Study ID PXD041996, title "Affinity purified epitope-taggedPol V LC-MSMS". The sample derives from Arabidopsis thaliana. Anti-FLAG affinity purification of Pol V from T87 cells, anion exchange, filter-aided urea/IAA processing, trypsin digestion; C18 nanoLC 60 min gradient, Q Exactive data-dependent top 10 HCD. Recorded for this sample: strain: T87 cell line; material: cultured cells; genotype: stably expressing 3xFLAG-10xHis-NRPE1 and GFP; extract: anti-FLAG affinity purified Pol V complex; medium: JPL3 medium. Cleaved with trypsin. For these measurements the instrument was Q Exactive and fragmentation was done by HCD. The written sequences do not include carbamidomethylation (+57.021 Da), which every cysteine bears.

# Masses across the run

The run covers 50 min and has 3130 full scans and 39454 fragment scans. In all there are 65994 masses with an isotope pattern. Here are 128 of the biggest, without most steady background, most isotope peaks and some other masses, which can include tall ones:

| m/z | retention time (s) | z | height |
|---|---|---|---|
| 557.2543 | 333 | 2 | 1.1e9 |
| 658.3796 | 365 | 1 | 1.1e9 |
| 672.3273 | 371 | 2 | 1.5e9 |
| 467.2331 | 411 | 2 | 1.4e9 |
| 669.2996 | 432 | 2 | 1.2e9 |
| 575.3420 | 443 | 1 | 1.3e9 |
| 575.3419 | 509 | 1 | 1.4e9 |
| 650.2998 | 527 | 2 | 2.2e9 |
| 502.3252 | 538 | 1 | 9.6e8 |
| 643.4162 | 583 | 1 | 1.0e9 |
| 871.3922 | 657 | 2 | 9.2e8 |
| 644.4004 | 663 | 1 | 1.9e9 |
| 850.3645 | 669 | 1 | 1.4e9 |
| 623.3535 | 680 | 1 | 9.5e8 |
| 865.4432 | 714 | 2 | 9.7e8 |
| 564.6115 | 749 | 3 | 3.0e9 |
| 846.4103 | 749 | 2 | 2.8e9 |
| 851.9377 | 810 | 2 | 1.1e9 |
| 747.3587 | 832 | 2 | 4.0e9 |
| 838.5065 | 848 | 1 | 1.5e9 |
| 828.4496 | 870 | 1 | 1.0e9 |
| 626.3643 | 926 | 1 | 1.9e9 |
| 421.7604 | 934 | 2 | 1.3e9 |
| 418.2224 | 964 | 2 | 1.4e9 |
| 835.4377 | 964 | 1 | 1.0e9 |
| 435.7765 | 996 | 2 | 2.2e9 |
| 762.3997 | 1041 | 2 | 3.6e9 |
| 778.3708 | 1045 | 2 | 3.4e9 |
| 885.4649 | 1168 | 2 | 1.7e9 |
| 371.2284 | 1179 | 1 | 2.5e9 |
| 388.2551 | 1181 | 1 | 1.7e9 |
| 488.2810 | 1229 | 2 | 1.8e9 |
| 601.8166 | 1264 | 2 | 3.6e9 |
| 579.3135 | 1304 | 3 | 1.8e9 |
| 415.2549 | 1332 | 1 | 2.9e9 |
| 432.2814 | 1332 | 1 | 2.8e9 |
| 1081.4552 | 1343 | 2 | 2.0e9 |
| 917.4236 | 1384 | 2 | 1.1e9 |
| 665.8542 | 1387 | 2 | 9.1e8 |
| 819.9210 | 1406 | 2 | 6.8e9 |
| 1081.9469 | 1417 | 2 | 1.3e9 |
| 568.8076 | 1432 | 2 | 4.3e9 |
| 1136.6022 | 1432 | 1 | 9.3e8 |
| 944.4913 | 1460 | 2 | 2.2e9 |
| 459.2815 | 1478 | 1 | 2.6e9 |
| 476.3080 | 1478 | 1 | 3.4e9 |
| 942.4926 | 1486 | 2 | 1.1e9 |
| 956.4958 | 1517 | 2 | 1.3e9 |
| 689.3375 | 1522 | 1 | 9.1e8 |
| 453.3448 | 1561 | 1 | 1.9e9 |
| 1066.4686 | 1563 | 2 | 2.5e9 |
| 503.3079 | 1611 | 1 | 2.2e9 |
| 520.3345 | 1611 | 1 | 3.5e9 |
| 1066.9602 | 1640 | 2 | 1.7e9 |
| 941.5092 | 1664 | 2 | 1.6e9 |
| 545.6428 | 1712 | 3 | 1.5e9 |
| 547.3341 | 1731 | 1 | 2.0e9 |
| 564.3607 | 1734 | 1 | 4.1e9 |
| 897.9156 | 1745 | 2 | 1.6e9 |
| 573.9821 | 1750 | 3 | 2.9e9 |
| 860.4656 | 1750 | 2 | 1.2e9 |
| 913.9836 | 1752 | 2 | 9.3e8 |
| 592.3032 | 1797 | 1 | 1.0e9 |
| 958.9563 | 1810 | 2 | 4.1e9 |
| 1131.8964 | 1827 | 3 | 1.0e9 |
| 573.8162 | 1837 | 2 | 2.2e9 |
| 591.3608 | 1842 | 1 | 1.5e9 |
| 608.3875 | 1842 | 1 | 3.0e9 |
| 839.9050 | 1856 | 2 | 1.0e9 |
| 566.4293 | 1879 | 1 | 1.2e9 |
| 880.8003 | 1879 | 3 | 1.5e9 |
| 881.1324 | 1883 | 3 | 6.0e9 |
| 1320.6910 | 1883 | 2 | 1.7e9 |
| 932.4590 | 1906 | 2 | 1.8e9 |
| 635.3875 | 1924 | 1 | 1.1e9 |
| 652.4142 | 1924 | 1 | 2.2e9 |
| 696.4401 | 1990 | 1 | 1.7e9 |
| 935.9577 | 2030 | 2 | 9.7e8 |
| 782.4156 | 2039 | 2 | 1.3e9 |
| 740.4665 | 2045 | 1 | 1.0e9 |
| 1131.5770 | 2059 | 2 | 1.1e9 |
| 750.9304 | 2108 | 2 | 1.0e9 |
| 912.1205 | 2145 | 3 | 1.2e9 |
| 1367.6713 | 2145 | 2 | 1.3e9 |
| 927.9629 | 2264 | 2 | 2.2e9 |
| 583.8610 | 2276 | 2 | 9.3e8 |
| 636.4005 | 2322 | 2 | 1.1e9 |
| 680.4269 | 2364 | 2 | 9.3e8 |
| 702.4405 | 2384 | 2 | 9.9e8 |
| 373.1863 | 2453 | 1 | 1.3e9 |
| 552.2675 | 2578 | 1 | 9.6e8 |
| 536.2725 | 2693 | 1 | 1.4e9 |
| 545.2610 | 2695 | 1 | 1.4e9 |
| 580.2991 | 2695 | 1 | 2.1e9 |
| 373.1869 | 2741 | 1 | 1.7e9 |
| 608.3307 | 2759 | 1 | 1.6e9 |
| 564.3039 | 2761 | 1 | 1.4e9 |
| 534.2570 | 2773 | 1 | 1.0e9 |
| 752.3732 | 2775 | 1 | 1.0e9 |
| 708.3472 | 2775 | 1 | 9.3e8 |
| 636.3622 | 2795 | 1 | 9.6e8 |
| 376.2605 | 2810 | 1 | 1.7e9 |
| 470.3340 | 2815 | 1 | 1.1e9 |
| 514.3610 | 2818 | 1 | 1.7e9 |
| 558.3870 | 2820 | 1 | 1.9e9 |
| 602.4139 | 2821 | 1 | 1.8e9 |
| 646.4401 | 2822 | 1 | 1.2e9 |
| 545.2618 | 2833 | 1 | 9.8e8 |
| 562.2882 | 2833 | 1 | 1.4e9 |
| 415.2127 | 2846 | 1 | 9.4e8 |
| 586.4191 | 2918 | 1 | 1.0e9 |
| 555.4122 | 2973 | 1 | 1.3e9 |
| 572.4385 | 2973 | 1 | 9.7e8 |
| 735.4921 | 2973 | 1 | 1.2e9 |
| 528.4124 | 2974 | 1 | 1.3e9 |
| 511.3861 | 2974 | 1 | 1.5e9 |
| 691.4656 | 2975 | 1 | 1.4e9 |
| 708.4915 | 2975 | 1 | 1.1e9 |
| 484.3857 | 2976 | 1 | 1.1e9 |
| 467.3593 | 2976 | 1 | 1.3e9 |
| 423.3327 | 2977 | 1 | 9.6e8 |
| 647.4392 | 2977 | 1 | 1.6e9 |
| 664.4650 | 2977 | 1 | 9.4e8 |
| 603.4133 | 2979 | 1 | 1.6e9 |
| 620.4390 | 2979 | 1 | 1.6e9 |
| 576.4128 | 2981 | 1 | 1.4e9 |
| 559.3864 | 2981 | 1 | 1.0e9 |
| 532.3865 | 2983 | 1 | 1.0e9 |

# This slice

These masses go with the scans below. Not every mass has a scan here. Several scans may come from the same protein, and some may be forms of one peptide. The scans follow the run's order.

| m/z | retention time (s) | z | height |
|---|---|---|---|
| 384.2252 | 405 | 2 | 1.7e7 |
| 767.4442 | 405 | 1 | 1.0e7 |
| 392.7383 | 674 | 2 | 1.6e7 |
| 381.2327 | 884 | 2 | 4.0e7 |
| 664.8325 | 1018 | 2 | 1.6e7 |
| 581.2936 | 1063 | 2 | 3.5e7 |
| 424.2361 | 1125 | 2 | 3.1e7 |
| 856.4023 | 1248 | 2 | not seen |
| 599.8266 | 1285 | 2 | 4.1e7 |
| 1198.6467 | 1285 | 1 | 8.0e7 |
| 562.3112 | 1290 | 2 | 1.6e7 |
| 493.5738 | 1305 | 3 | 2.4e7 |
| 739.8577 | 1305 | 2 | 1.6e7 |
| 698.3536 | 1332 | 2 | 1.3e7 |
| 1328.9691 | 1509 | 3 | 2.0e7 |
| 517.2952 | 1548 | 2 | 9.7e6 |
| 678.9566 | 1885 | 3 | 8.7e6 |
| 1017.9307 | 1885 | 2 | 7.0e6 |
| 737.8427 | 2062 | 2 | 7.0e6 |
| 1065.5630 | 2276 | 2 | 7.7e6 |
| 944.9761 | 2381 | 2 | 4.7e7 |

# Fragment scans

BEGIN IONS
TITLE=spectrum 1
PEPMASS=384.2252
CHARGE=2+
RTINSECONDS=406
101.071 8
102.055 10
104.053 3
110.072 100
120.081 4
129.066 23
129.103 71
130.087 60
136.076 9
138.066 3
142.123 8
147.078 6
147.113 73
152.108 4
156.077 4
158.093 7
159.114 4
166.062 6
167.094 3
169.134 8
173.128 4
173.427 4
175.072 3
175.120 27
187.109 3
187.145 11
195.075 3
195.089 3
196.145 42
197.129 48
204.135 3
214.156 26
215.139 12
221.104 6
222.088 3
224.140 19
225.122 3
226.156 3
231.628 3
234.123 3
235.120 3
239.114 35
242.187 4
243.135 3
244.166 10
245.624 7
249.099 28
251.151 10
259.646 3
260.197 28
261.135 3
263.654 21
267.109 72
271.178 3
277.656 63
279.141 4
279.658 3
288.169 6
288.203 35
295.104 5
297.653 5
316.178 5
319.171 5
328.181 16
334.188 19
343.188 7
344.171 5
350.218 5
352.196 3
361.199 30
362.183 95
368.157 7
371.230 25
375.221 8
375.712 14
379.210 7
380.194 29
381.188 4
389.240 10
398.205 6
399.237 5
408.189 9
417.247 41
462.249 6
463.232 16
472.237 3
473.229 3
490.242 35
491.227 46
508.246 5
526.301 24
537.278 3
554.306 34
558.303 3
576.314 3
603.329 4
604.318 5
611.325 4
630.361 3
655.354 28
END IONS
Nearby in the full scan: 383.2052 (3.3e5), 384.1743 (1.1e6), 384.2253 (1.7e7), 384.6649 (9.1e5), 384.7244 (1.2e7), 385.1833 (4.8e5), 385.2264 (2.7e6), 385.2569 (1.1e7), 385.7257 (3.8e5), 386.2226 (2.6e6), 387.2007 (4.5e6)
Annotated peaks: y1 +K (147.113); y2 +L (260.197); y3 +E (389.240); y4 +H (526.301); y4²⁺ (263.654); b2 +GA (129.066); b4 +LH (379.210); y1-H2O (129.103); y1-NH3 (130.087); y2-H2O (242.187); y3-H2O (371.230); b3-H2O (224.140); b4-H2O (361.199); b5-H2O (490.242); b5-H2O²⁺ (245.624); b6-H2O (603.329); a2 (101.071); a3 (214.156); p-H2O²⁺ (375.221); p-NH3²⁺ (375.712); int. LHE-H2O (362.183); int. LHE (380.194); E immonium (102.055); H immonium (110.072)
Peptide: GALHELK - 0.98
Protein: hypothetical protein (AT9943_LOCUS1135, A0A7G2DV54)

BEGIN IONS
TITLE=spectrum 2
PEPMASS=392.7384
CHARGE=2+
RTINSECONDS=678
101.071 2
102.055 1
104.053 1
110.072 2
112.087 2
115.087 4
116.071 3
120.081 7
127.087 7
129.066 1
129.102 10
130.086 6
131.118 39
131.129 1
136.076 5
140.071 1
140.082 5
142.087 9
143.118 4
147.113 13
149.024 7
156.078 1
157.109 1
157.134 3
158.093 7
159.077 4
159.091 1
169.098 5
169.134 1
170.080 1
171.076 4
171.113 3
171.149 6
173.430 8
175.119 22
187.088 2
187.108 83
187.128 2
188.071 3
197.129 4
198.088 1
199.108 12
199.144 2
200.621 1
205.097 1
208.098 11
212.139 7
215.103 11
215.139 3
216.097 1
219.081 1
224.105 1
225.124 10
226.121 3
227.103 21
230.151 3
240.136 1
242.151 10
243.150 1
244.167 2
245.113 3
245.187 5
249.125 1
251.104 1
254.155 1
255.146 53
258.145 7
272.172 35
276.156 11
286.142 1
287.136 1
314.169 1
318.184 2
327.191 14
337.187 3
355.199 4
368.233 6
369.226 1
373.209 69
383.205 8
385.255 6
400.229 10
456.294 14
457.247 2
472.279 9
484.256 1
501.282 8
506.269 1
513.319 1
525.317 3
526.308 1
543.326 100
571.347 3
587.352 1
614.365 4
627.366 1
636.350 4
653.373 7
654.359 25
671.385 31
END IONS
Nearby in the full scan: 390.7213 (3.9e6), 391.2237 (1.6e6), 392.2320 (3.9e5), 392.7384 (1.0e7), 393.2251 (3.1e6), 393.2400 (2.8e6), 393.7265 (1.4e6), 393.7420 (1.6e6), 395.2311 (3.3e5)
Annotated peaks: y1 +R (175.119); y2 +P (272.172); y3 +L (385.255); y4 +A (456.294); y5 +S (543.326); y6 +Q (671.385); b2 +LQ (242.151); y1-H2O (157.109); y1-NH3 (158.093); y2-NH3 (255.146); y3-NH3 (368.233); y5-H2O (525.317); y6-H2O (653.373); y6-NH3 (654.359); y6-H2O²⁺ (327.191); b2-NH3 (225.124); int. SA (159.077); int. QS-H2O (198.088); int. QS (216.097); int. QSA (287.136); Q immonium (101.071); R-NH3 immonium (112.087)
Peptide: LQSALPR - 0.99
Protein: Obg-like ATPase 1 (YchF1, Q9SA73)

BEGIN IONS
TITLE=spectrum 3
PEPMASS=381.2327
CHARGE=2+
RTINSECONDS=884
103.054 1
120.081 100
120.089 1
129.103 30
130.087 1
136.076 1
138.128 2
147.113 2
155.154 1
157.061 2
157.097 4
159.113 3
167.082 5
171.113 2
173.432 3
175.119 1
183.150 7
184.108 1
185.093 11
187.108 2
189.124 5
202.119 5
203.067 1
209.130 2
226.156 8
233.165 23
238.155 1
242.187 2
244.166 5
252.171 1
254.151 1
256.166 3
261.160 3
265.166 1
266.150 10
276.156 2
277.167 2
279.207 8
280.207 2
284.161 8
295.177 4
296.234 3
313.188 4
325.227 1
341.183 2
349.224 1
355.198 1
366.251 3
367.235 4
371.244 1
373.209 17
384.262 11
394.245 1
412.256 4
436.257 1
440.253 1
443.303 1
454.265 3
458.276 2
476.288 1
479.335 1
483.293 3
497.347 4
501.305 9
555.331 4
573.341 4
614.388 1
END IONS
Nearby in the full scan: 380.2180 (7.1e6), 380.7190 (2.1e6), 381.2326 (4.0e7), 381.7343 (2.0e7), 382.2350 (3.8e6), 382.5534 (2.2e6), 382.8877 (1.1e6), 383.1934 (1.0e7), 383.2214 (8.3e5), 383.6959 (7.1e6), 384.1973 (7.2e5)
Annotated peaks: y2 +VA (189.124); y3 +S (276.156); y4 +P (373.209); y5 +K (501.305); y6 +L (614.388); b2 +FL (261.160); b5 +KPS (573.341); y2-H2O (171.113); y4-H2O (355.198); y5-H2O (483.293); b3-H2O (371.244); b5-H2O (555.331); a2 (233.165); int. PS-CO (157.097); int. SV-CO (159.113); int. PS-H2O (167.082); int. PS (185.093); int. SV (187.108); int. KP (226.156); int. LK (242.187); int. PSV-H2O (266.150); int. PSV (284.161); int. KPS-H2O (295.177); int. KPS (313.188); int. KPSV (412.256); F immonium (120.081)
Peptide: FLKPSVA - 0.98
Protein: Phosphoglycerate kinase 1, chloroplastic (PGK1, Q9LD57) (or a close relative)

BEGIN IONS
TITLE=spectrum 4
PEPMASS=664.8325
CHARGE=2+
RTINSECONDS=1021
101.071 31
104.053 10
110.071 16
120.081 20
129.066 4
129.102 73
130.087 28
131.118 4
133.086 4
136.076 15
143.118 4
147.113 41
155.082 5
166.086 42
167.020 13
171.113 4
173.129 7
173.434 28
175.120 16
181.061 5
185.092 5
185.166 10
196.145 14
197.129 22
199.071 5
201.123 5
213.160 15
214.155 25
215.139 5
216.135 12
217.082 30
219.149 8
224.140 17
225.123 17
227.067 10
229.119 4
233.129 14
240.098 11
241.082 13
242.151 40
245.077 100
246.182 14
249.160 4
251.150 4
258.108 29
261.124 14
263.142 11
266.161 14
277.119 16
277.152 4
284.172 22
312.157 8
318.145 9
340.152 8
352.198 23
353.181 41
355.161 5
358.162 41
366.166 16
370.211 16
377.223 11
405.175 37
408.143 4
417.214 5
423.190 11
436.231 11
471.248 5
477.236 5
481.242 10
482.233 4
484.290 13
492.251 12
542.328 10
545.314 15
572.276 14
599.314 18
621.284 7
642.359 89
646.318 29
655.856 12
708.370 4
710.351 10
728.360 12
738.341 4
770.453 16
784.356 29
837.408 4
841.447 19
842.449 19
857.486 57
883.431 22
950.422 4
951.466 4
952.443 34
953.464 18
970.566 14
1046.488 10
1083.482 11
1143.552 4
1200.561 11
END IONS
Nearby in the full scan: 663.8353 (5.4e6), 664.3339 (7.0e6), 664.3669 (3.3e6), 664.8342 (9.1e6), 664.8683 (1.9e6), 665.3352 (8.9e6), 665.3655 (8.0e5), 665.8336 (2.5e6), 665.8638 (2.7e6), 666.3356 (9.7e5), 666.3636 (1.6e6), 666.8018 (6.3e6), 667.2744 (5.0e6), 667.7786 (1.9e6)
Annotated peaks: y1 +K (147.113); y2 +V (246.182); y3 +M (377.223); y4 +D (492.251); y5 +E (621.284); y6 +Y (784.356); y7 +V (883.431); y8 +Y (1046.488); y9 +P (1143.552); y9²⁺ (572.276); y10 +G (1200.561); b5 (545.314); b6 +Y (708.370); b7 +E (837.408); b8 +D (952.443); b9 +M (1083.482); y1-H2O (129.102); y1-NH3 (130.087); M immonium (104.053); Y immonium (136.076)
Peptide: KGPYVYEDMVK - 0.99
Protein: Porphobilinogen deaminase, chloroplastic (HEMC, Q43316)

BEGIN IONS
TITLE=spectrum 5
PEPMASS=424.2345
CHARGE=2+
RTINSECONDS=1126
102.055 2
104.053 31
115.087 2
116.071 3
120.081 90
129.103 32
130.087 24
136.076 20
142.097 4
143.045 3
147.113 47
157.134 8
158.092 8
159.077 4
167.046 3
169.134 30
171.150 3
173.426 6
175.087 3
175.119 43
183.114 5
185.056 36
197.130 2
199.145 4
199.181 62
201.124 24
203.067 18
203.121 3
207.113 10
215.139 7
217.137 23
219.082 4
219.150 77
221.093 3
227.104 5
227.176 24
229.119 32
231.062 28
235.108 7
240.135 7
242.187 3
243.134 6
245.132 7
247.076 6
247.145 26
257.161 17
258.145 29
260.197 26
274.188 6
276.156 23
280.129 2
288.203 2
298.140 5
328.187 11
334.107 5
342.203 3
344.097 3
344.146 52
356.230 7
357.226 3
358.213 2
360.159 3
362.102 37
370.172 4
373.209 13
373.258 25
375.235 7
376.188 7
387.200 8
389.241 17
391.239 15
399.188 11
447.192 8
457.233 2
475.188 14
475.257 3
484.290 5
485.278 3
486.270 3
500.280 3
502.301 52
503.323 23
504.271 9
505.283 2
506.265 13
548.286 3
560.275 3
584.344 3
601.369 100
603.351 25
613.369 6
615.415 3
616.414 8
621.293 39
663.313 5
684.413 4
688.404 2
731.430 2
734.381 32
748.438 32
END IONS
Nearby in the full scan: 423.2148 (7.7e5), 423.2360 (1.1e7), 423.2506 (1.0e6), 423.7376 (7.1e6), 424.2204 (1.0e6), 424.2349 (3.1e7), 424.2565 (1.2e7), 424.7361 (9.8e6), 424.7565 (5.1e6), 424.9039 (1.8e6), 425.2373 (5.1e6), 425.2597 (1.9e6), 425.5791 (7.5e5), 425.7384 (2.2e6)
Annotated peaks: y1 +K (147.113); y2 +I (260.197); y3 +M (391.239); y4 +D (506.265); y5 +D (621.293); y6 +I (734.381); b2 +II (227.176); b3 +D (342.203); b4 +D (457.233); y1-H2O (129.103); y1-NH3 (130.087); y2-H2O (242.187); a2 (199.181); int. IDD (344.146); int. DMI (360.159); int. DDM (362.102); int. IDDM (475.188); M immonium (104.053)
Peptide: IIDDMIK - 0.99
Protein: Peptide deformylase 1A, chloroplastic/mitochondrial (PDF1A, Q9FV53)

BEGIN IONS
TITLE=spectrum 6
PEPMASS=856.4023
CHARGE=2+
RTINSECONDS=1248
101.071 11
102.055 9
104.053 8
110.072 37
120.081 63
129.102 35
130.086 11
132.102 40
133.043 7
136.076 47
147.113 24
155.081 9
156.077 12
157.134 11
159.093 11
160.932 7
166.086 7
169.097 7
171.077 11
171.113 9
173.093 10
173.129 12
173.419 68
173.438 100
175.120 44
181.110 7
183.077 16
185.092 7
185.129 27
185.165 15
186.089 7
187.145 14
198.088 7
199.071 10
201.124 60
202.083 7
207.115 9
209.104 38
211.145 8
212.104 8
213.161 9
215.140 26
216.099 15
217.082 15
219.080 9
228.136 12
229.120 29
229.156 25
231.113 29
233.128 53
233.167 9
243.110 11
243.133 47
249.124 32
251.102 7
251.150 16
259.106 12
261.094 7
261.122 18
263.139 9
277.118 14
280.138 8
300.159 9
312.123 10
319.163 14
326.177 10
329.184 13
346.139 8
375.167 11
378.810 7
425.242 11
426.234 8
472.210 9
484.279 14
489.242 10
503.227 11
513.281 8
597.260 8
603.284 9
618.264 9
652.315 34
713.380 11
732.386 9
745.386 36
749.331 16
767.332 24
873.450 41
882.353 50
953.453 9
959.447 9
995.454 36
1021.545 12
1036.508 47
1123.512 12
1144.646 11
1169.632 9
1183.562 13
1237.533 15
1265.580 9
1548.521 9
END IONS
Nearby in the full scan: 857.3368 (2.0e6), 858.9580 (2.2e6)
Annotated peaks: y1 +R (175.120); y4 +GQE (489.242); y5 +Y (652.315); y6 +D (767.332); y7 +D (882.353); y8 +I (995.454); y9 +Q (1123.512); y10 +N (1237.533); y12²⁺ +PY (749.331); b2 +LT (215.140); y4-NH3 (472.210); a2 (187.145); Q immonium (101.071); E immonium (102.055); Y immonium (136.076)
Peptide: LTPYNQIDDYGQER - 0.99
Protein: DExH-box ATP-dependent RNA helicase DExH5, mitochondrial (At2g01130, F4IM84)

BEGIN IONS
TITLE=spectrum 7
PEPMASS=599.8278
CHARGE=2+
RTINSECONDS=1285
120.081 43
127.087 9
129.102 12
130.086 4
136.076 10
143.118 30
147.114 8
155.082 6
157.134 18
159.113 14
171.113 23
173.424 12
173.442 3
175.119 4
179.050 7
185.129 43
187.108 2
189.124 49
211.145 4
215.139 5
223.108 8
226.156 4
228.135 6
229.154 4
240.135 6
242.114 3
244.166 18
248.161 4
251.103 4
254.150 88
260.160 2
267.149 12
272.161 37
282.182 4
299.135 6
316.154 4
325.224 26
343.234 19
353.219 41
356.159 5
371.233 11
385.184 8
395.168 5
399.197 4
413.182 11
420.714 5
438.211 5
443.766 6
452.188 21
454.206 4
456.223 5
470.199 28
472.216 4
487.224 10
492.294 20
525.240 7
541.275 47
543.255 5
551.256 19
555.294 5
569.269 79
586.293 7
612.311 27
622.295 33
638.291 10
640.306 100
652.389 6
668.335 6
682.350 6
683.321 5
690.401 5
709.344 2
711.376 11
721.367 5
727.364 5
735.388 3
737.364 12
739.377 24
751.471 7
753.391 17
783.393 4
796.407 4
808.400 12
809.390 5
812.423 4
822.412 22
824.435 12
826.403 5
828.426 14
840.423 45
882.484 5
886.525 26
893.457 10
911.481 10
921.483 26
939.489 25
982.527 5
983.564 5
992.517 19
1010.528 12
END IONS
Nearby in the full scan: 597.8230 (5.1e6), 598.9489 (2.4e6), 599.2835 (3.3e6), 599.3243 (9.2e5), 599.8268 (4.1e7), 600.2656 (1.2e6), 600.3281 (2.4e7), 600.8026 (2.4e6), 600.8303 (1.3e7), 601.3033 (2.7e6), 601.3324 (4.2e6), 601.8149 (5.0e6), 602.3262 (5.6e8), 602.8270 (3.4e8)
Annotated peaks: y2 +VA (189.124); y3 +A (260.160); y11 (828.426); b2 +LA (185.129); b3 +S (272.161); b4 +V (371.233); b10 (783.393); b11 +G (840.423); b12 +V (939.489); b13 +A (1010.528); y2-H2O (171.113); b3-H2O (254.150); b4-H2O (353.219); b11-H2O (822.412); b12-H2O (921.483); b13-H2O (992.517); a2 (157.134); a3 (244.166); a4 (343.234); a11 (812.423); a13 (982.527); int. GVA (228.135); int. PSG (242.114); int. PSGG (299.135); int. PSGGG (356.159); int. PSGGGG (413.182)
Peptide: LASVPSGGGGGVAVA - 0.99
Protein: Large ribosomal subunit protein P2z (RPP2A, P51407) (or a close relative)

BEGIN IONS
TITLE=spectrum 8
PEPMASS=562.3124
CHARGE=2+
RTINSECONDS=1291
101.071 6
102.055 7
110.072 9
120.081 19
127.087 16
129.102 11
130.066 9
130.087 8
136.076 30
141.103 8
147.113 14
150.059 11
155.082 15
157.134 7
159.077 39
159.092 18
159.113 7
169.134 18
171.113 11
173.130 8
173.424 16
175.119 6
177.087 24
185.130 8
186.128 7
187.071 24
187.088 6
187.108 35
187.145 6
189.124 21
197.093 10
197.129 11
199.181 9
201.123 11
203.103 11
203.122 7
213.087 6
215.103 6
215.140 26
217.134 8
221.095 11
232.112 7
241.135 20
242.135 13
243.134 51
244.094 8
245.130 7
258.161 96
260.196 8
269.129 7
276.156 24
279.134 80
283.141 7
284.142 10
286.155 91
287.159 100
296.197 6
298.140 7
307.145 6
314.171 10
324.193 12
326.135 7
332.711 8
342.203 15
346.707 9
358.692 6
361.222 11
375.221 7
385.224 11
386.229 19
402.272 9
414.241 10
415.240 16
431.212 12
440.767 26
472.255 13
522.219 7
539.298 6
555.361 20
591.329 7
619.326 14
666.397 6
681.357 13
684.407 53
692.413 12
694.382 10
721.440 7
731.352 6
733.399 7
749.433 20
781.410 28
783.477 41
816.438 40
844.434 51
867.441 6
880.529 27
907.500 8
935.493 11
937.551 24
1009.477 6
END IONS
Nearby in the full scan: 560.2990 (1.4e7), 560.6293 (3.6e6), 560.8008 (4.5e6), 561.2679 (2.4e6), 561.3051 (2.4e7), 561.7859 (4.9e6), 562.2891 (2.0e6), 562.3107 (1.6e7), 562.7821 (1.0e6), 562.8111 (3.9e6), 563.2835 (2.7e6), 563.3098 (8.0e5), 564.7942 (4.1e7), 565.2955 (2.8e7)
Annotated peaks: y2 +LG (189.124); y5 +RPI (555.361); y6 +E (684.407); y7 +V (783.477); y8 +P (880.529); y8²⁺ (440.767); y9 +G (937.551); b2 +DA (187.071); b3 +G (244.094); b9 (935.493); y2-H2O (171.113); y6-H2O (666.397); a2 (159.077); a9 (907.500); E immonium (102.055)
Peptide: DAGPVERPILG - 0.99
Protein: Obg-like ATPase 1 (YchF1, Q9SA73)

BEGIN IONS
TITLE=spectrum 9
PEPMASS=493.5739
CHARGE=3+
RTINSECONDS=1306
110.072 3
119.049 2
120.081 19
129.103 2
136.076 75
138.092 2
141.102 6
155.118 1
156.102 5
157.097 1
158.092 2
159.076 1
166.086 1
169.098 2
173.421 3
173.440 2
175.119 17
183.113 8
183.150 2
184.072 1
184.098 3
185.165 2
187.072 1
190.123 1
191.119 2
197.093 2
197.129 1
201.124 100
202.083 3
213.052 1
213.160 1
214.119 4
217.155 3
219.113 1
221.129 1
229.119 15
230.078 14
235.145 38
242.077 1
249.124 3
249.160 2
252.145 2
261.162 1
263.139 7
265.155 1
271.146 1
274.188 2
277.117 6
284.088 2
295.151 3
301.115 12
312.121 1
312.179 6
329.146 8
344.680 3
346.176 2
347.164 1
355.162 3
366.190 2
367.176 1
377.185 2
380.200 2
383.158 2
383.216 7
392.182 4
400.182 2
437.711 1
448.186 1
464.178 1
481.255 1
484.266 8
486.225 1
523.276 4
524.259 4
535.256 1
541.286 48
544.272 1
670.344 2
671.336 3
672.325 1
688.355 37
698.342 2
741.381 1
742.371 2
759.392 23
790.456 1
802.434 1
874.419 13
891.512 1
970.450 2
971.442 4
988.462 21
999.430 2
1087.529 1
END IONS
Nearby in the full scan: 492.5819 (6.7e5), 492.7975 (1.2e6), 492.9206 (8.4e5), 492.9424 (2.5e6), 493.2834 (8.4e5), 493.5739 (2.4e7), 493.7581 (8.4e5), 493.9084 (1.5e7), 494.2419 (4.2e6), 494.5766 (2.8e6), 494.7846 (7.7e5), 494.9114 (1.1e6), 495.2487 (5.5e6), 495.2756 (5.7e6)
Annotated peaks: y1 +R (175.119); y2 +H (312.179); y3 +A (383.216); y4 +T (484.266); y5 +G (541.286); y5²⁺ (271.146); y6 +F (688.355); y6²⁺ (344.680); y7 +A (759.392); y7²⁺ (380.200); y8 +D (874.419); y8²⁺ (437.711); y9 +N (988.462); y10 +V (1087.529); y10²⁺ (544.272); b2 +DL (229.119); b3 +Y (392.182); y1-NH3 (158.092); y2-NH3 (295.151); y3-NH3 (366.190); y5-H2O (523.276); y5-NH3 (524.259); y6-H2O (670.344); y7-H2O (741.381); y7-NH3 (742.371); y9-H2O (970.450); y9-NH3 (971.442); y9-NH3²⁺ (486.225); a2 (201.124); int. GT (159.076); int. DA (187.072); int. AF-CO (191.119); int. ND-CO (202.083); int. VN (214.119); int. AF (219.113); int. ND (230.078); int. YV-CO (235.145); int. YV (263.139); int. NDA (301.115); int. VND (329.146); int. GTAH (367.176); int. YVN (377.185); int. VNDA (400.182); int. NDAF (448.186); H immonium (110.072); F immonium (120.081); Y immonium (136.076)
Peptide: DLYVNDAFGTAHR - 0.99
Protein: Phosphoglycerate kinase 1, chloroplastic (PGK1, Q9LD57) (or a close relative)

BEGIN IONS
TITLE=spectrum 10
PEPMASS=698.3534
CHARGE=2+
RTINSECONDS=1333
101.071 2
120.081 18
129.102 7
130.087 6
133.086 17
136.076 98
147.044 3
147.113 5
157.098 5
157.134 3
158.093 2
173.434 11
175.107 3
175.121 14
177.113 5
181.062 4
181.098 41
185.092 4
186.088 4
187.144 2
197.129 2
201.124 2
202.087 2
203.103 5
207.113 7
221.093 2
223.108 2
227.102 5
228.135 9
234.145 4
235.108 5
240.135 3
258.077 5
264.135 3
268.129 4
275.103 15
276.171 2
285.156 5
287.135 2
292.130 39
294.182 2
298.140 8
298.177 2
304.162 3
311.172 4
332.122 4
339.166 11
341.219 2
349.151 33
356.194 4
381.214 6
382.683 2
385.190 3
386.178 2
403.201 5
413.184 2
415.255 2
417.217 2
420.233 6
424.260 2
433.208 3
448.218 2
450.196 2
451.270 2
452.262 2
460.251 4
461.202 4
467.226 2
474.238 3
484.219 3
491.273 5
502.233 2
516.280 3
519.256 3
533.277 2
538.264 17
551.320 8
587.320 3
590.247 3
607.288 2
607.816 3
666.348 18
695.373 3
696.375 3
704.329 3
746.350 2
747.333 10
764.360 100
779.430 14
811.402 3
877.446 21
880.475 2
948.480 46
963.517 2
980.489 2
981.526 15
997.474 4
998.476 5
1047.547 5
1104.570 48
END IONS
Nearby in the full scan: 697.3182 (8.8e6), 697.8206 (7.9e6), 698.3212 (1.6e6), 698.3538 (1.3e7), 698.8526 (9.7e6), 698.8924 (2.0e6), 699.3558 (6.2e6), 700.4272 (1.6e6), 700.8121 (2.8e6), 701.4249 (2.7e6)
Annotated peaks: y1 +R (175.121); y2 +E (304.162); y3 +Y (467.226); y4 +A (538.264); y6 +PE (764.360); y6²⁺ (382.683); y7 +I (877.446); y8 +A (948.480); y9 +V (1047.547); y10 +G (1104.570); b2 +YQ (292.130); b3 +G (349.151); b4 +V (448.218); b5 +A (519.256); y1-NH3 (158.093); y2-NH3 (287.135); y3-NH3 (450.196); y6-H2O (746.350); y6-NH3 (747.333); y11-H2O²⁺ (607.816); b2-NH3 (275.103); b3-NH3 (332.122); b5-NH3 (502.233); a2 (264.135); int. GV-CO (129.102); int. GV (157.098); int. QG (186.088); int. AY-CO (207.113); int. PE (227.102); int. GVA (228.135); int. AY (235.108); int. QGV (285.156); int. PEA (298.140); int. GVAI (341.219); int. QGVA (356.194); int. PEAY (461.202); int. PEAYE (590.247); Q immonium (101.071); Y immonium (136.076)
Peptide: YQGVAIPEAYER - 0.99
Protein: Glucose-6-phosphate 1-dehydrogenase 6, cytoplasmic (G6PD6, Q9FJI5)

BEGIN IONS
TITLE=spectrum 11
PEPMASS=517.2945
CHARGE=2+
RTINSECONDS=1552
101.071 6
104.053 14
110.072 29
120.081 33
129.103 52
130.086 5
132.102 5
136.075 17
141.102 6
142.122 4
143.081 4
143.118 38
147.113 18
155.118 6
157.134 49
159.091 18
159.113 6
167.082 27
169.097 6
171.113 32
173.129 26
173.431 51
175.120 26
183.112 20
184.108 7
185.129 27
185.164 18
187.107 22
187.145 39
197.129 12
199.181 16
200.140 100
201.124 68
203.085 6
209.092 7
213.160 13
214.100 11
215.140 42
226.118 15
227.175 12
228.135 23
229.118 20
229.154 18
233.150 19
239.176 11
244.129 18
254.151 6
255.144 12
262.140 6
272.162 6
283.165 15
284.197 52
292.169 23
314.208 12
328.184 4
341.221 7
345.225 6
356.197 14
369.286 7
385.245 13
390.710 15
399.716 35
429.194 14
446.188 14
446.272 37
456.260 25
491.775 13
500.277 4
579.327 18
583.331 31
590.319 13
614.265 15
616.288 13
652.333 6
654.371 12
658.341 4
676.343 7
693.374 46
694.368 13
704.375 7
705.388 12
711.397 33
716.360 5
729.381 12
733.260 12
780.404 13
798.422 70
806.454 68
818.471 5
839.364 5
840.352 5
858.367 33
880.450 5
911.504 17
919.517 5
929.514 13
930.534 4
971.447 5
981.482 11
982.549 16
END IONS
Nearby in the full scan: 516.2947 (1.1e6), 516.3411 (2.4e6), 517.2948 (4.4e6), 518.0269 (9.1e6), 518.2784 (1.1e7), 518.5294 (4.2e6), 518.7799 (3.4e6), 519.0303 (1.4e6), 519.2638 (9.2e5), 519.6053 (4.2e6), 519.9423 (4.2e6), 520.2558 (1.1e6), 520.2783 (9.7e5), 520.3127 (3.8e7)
Annotated peaks: y1 +R (175.120); y5 (579.327); y6 +N (693.374); y7 +L (806.454); b2 +NI (228.135); b3 +L (341.221); y6-NH3 (676.343); a2 (200.140); F immonium (120.081)
Peptide: NILNGTVFR - 0.50
Protein: Cytosolic isocitrate dehydrogenase [NADP] (CICDH, Q9SRZ6) (or a close relative), if the peptide is right

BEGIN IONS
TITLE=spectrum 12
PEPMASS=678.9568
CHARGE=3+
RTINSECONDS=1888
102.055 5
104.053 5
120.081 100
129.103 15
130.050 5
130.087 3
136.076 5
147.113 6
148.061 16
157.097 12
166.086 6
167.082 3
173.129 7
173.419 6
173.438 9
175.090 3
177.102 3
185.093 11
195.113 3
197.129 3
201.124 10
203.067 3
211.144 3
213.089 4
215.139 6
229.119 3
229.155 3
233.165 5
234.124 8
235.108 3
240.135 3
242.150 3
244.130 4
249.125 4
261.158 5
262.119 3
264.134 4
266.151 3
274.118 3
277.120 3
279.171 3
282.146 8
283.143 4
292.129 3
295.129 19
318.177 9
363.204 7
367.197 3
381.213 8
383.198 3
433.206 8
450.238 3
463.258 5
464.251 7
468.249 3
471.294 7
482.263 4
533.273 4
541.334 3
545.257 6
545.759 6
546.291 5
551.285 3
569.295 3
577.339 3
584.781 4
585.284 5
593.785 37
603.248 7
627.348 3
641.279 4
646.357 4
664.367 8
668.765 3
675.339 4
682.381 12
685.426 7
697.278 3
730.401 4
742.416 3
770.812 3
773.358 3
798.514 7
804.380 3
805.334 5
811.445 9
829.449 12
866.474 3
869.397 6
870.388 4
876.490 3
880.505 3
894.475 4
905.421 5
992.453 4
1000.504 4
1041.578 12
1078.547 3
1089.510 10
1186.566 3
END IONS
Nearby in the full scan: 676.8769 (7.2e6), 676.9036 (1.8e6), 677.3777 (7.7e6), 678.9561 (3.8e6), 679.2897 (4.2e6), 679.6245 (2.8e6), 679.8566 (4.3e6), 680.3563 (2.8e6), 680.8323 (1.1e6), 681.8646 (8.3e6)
Annotated peaks: y1 +E (148.061); y2 +F (295.129); b6 (773.358); b10²⁺ (603.248); b11²⁺ +M (668.765); b12²⁺ +G (697.278); b13²⁺ +F (770.812); y1-H2O (130.050); y2-H2O (277.120); b2-H2O (240.135); b3-H2O²⁺ (185.093); b14-H2O²⁺ (805.334); int. GFS-H2O (274.118); int. GFS (292.129); E immonium (102.055); M immonium (104.053); F immonium (120.081)
Peptide: KEEKEESDDDMGFSLFE - 0.90
Protein: Large ribosomal subunit protein P2z (RPP2A, P51407) (or a close relative)

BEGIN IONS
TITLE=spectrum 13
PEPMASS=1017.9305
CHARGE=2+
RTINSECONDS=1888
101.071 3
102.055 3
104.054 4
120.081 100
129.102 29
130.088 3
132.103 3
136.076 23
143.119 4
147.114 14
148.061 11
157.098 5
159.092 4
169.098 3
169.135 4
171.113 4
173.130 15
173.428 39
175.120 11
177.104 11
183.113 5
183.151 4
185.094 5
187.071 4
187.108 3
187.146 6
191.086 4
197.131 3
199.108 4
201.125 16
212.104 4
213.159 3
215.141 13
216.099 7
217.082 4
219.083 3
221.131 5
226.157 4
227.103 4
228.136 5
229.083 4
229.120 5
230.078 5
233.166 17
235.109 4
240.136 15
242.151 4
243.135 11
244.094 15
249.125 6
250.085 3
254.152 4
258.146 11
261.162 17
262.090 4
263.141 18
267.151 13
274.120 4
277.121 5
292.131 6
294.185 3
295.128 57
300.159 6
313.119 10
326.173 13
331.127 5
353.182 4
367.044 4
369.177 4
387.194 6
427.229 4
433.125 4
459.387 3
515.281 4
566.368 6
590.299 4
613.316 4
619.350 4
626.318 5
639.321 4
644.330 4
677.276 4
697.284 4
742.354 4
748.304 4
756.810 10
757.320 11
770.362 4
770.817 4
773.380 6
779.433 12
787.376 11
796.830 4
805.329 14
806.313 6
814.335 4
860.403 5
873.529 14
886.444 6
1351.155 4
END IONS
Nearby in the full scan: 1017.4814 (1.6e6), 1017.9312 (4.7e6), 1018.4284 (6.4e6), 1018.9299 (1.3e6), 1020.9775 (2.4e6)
Same neutral mass as scan 12, at another charge and at about the same time. Shared peaks include scan 12's b12²⁺, b13²⁺, y1 and y2.
Annotated peaks: y1 +E (148.061); y2 +F (295.128); b2 +KE (258.146); b3 +E (387.194); b4 +K (515.281); b5 +E (644.330); b6 +E (773.380); b7 +S (860.403); b12²⁺ (697.284); b13²⁺ +F (770.817); b14²⁺ +S (814.335); y2-H2O (277.121); b2-H2O (240.136); b3-H2O (369.177); b5-H2O (626.318); b14-H2O²⁺ (805.329); int. GFS-H2O (274.120); int. GFS (292.131); int. SDDD (433.125); E immonium (102.055); M immonium (104.054); F immonium (120.081)
Peptide: KEEKEESDDDMGFSLFE - 0.99
Protein: Large ribosomal subunit protein P2z (RPP2A, P51407) (or a close relative)

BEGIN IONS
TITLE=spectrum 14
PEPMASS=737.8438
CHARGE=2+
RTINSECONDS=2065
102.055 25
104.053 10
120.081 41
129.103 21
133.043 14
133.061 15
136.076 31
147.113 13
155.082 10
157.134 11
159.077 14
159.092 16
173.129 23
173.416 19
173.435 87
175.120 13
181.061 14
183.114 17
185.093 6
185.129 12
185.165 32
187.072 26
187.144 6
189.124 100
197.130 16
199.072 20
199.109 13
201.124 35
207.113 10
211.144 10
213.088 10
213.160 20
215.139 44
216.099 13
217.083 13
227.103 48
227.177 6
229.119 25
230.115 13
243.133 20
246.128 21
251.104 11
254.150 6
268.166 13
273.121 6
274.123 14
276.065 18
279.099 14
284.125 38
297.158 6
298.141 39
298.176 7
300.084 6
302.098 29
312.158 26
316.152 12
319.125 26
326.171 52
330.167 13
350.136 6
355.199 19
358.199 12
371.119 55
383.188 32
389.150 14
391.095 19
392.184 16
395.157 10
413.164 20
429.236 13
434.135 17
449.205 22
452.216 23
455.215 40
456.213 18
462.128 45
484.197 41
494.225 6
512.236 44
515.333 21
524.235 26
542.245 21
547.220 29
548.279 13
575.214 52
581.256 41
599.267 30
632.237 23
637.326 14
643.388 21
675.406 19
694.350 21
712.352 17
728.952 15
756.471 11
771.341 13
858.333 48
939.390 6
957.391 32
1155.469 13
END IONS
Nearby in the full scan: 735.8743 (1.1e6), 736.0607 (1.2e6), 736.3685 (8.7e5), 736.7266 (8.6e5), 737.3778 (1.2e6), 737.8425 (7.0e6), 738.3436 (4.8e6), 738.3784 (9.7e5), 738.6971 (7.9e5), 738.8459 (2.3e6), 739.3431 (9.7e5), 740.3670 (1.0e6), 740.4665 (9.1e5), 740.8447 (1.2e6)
Annotated peaks: y2 +VA (189.124); b2 +AD (187.072); b3 +D (302.098); b4 +C (462.128); b5 +I (575.214); b6 +G (632.237); b8 +PE (858.333); b9 +V (957.391); b9-H2O (939.390); b11-H2O (1155.469); a2 (159.077); a4 (434.135); a5 (547.220); E immonium (102.055); C(cam) immonium (133.043)
Peptide: ADDCIGPEVESLVA - 0.99
Protein: Phosphoglycerate kinase 1, chloroplastic (PGK1, Q9LD57)

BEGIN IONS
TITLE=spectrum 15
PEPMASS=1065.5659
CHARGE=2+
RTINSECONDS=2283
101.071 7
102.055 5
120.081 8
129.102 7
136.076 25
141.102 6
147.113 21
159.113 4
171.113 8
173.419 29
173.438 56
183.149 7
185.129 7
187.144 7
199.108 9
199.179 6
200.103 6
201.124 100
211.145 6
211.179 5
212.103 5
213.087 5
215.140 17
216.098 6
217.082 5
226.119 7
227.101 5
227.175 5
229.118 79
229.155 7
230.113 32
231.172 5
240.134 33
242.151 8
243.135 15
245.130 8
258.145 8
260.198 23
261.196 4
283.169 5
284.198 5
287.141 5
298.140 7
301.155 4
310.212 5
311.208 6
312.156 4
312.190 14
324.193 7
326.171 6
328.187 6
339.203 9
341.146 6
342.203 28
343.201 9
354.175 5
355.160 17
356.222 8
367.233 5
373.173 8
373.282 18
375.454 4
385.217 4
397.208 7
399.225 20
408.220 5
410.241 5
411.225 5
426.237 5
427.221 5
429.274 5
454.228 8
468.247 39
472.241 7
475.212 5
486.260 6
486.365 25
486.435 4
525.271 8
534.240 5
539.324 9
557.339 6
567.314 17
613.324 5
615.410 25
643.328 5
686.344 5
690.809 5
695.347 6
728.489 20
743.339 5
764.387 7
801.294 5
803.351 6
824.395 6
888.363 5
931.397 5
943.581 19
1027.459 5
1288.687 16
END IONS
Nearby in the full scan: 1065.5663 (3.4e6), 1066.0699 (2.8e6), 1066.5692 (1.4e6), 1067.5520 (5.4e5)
Annotated peaks: y1 +K (147.113); y2 +L (260.198); y3 +L (373.282); y4 +L (486.365); y5 +E (615.410); y6 +I (728.489); y8 +SQ (943.581); y11 +TED (1288.687); b2 +DI (229.118); b3 +L (342.203); b4 +G (399.225); b5 +S (486.260); y1-H2O (129.102); b3-H2O (324.193); b5-H2O (468.247); b6-H2O (567.314); a2 (201.124); int. LG (171.113); int. IE-CO (215.140); int. SQ (216.098); int. IL (227.175); int. LGS-H2O (240.134); int. QI (242.151); int. IE (243.135); int. LGS (258.145); int. ILG (284.198); Q immonium (101.071); E immonium (102.055)
Peptide: DILGSVGAETEDSQIELLLK - 0.99
Protein: Large ribosomal subunit protein P2z (RPP2A, P51407)

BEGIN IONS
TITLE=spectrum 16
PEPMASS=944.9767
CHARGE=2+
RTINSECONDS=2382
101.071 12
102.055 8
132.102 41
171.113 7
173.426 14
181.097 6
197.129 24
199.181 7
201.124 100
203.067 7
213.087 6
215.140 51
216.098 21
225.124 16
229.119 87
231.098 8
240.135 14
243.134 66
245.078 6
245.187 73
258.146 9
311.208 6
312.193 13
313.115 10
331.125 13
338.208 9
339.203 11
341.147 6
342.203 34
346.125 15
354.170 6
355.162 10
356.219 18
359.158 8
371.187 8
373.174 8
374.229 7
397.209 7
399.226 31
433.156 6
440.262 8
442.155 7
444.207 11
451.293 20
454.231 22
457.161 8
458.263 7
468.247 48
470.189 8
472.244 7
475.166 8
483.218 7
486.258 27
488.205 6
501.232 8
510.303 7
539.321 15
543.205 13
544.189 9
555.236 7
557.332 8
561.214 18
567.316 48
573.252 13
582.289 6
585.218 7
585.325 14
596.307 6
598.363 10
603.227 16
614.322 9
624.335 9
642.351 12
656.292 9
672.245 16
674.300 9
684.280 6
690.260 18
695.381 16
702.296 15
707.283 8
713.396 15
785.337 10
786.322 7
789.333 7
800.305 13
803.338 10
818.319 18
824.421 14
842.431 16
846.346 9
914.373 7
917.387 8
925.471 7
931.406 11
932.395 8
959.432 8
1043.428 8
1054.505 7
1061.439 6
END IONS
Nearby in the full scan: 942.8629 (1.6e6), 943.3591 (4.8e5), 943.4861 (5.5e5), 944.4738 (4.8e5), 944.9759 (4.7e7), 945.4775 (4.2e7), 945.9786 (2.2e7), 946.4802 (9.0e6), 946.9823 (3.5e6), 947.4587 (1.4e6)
Against scan 15, this peptide measures about 241.18 Da lighter. Recurring here: that scan's b2, b3, b4 and b5. Shifted by that mass: that scan's y3 to 132.102 (y1 here), y4 to 245.187 (y2 here), y5 to 374.229 (y3 here).
Annotated peaks: y1 +L (132.102); y2 +L (245.187); y3 +E (374.229); b2 +DI (229.119); b3 +L (342.203); b4 +G (399.226); b5 +S (486.258); b6 +V (585.325); b7 +G (642.351); b9 +AE (842.431); y3-H2O (356.219); b5-H2O (468.247); b6-H2O (567.316); b7-H2O (624.335); b8-H2O (695.381); b9-H2O (824.421); b10-H2O (925.471); b11-H2O (1054.505); a2 (201.124); a5 (458.263); a6 (557.332); int. LG (171.113); int. DS (203.067); int. ET-H2O (213.087); int. IE-CO (215.140); int. SQ (216.098); int. IE-H2O (225.124); int. ET (231.098); int. LGS-H2O (240.135); int. IE (243.134); int. ED (245.078); int. LGS (258.146); int. DSQ-H2O (313.115); int. DSQ (331.125); int. TED (346.125); int. GAET (359.158); int. TEDS (433.156); int. DSQI (444.207); int. ETED (475.166); Q immonium (101.071); E immonium (102.055)
Peptide: DILGSVGAETEDSQIELL - 0.99
Protein: Large ribosomal subunit protein P2z (RPP2A, P51407)

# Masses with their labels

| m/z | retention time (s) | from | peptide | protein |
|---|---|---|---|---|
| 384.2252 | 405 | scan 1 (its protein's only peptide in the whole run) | GALHELK | hypothetical protein (A0A7G2DV54) (rests on one peptide) |
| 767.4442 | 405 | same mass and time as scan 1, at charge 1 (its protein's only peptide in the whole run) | GALHELK | hypothetical protein (A0A7G2DV54) (rests on one peptide) |
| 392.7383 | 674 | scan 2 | LQSALPR | YchF1 |
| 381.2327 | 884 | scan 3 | FLKPSVA | PGK1 (or a close relative) |
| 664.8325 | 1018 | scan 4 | KGPYVYEDMVK | HEMC |
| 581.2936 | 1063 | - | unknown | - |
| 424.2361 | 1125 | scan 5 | IIDDMIK | PDF1A |
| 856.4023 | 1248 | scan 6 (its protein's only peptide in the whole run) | LTPYNQIDDYGQER | At2g01130 (rests on one peptide) |
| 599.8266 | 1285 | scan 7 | LASVPSGGGGGVAVA | RPP2A (or a close relative) |
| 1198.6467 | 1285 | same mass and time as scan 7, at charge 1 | LASVPSGGGGGVAVA | RPP2A (or a close relative) |
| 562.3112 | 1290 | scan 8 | DAGPVERPILG | YchF1 |
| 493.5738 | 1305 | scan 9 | DLYVNDAFGTAHR | PGK1 (or a close relative) |
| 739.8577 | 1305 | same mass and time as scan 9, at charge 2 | DLYVNDAFGTAHR | PGK1 (or a close relative) |
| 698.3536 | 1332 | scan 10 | YQGVAIPEAYER | G6PD6 |
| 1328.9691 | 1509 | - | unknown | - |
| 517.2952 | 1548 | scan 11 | NILNGTVFR (uncertain) | CICDH (or a close relative), if the peptide is right |
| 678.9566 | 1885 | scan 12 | KEEKEESDDDMGFSLFE | RPP2A (or a close relative) |
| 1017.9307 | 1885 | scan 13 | KEEKEESDDDMGFSLFE | RPP2A (or a close relative) |
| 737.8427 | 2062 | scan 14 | ADDCIGPEVESLVA | PGK1 |
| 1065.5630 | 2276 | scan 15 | DILGSVGAETEDSQIELLLK | RPP2A |
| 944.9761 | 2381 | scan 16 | DILGSVGAETEDSQIELL | RPP2A |

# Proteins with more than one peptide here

- Scans 2 and 8: 2 peptides of Obg-like ATPase 1 (YchF1, Q9SA73). These scans cover residues 9-19 and 287-293 of its 394 residues.
- Scans 3, 9 and 14: 3 peptides of Phosphoglycerate kinase 1, chloroplastic (PGK1, Q9LD57). These scans cover residues 170-183, 218-230 and 241-247 of its 481 residues. 2 of the peptides could also come from a close relative.
- Scans 7, 12, 13, 15 and 16: 4 peptides of Large ribosomal subunit protein P2z (RPP2A, P51407). These scans cover residues 25-44, 62-76 and 99-115 of its 115 residues. 2 of the peptides could also come from a close relative.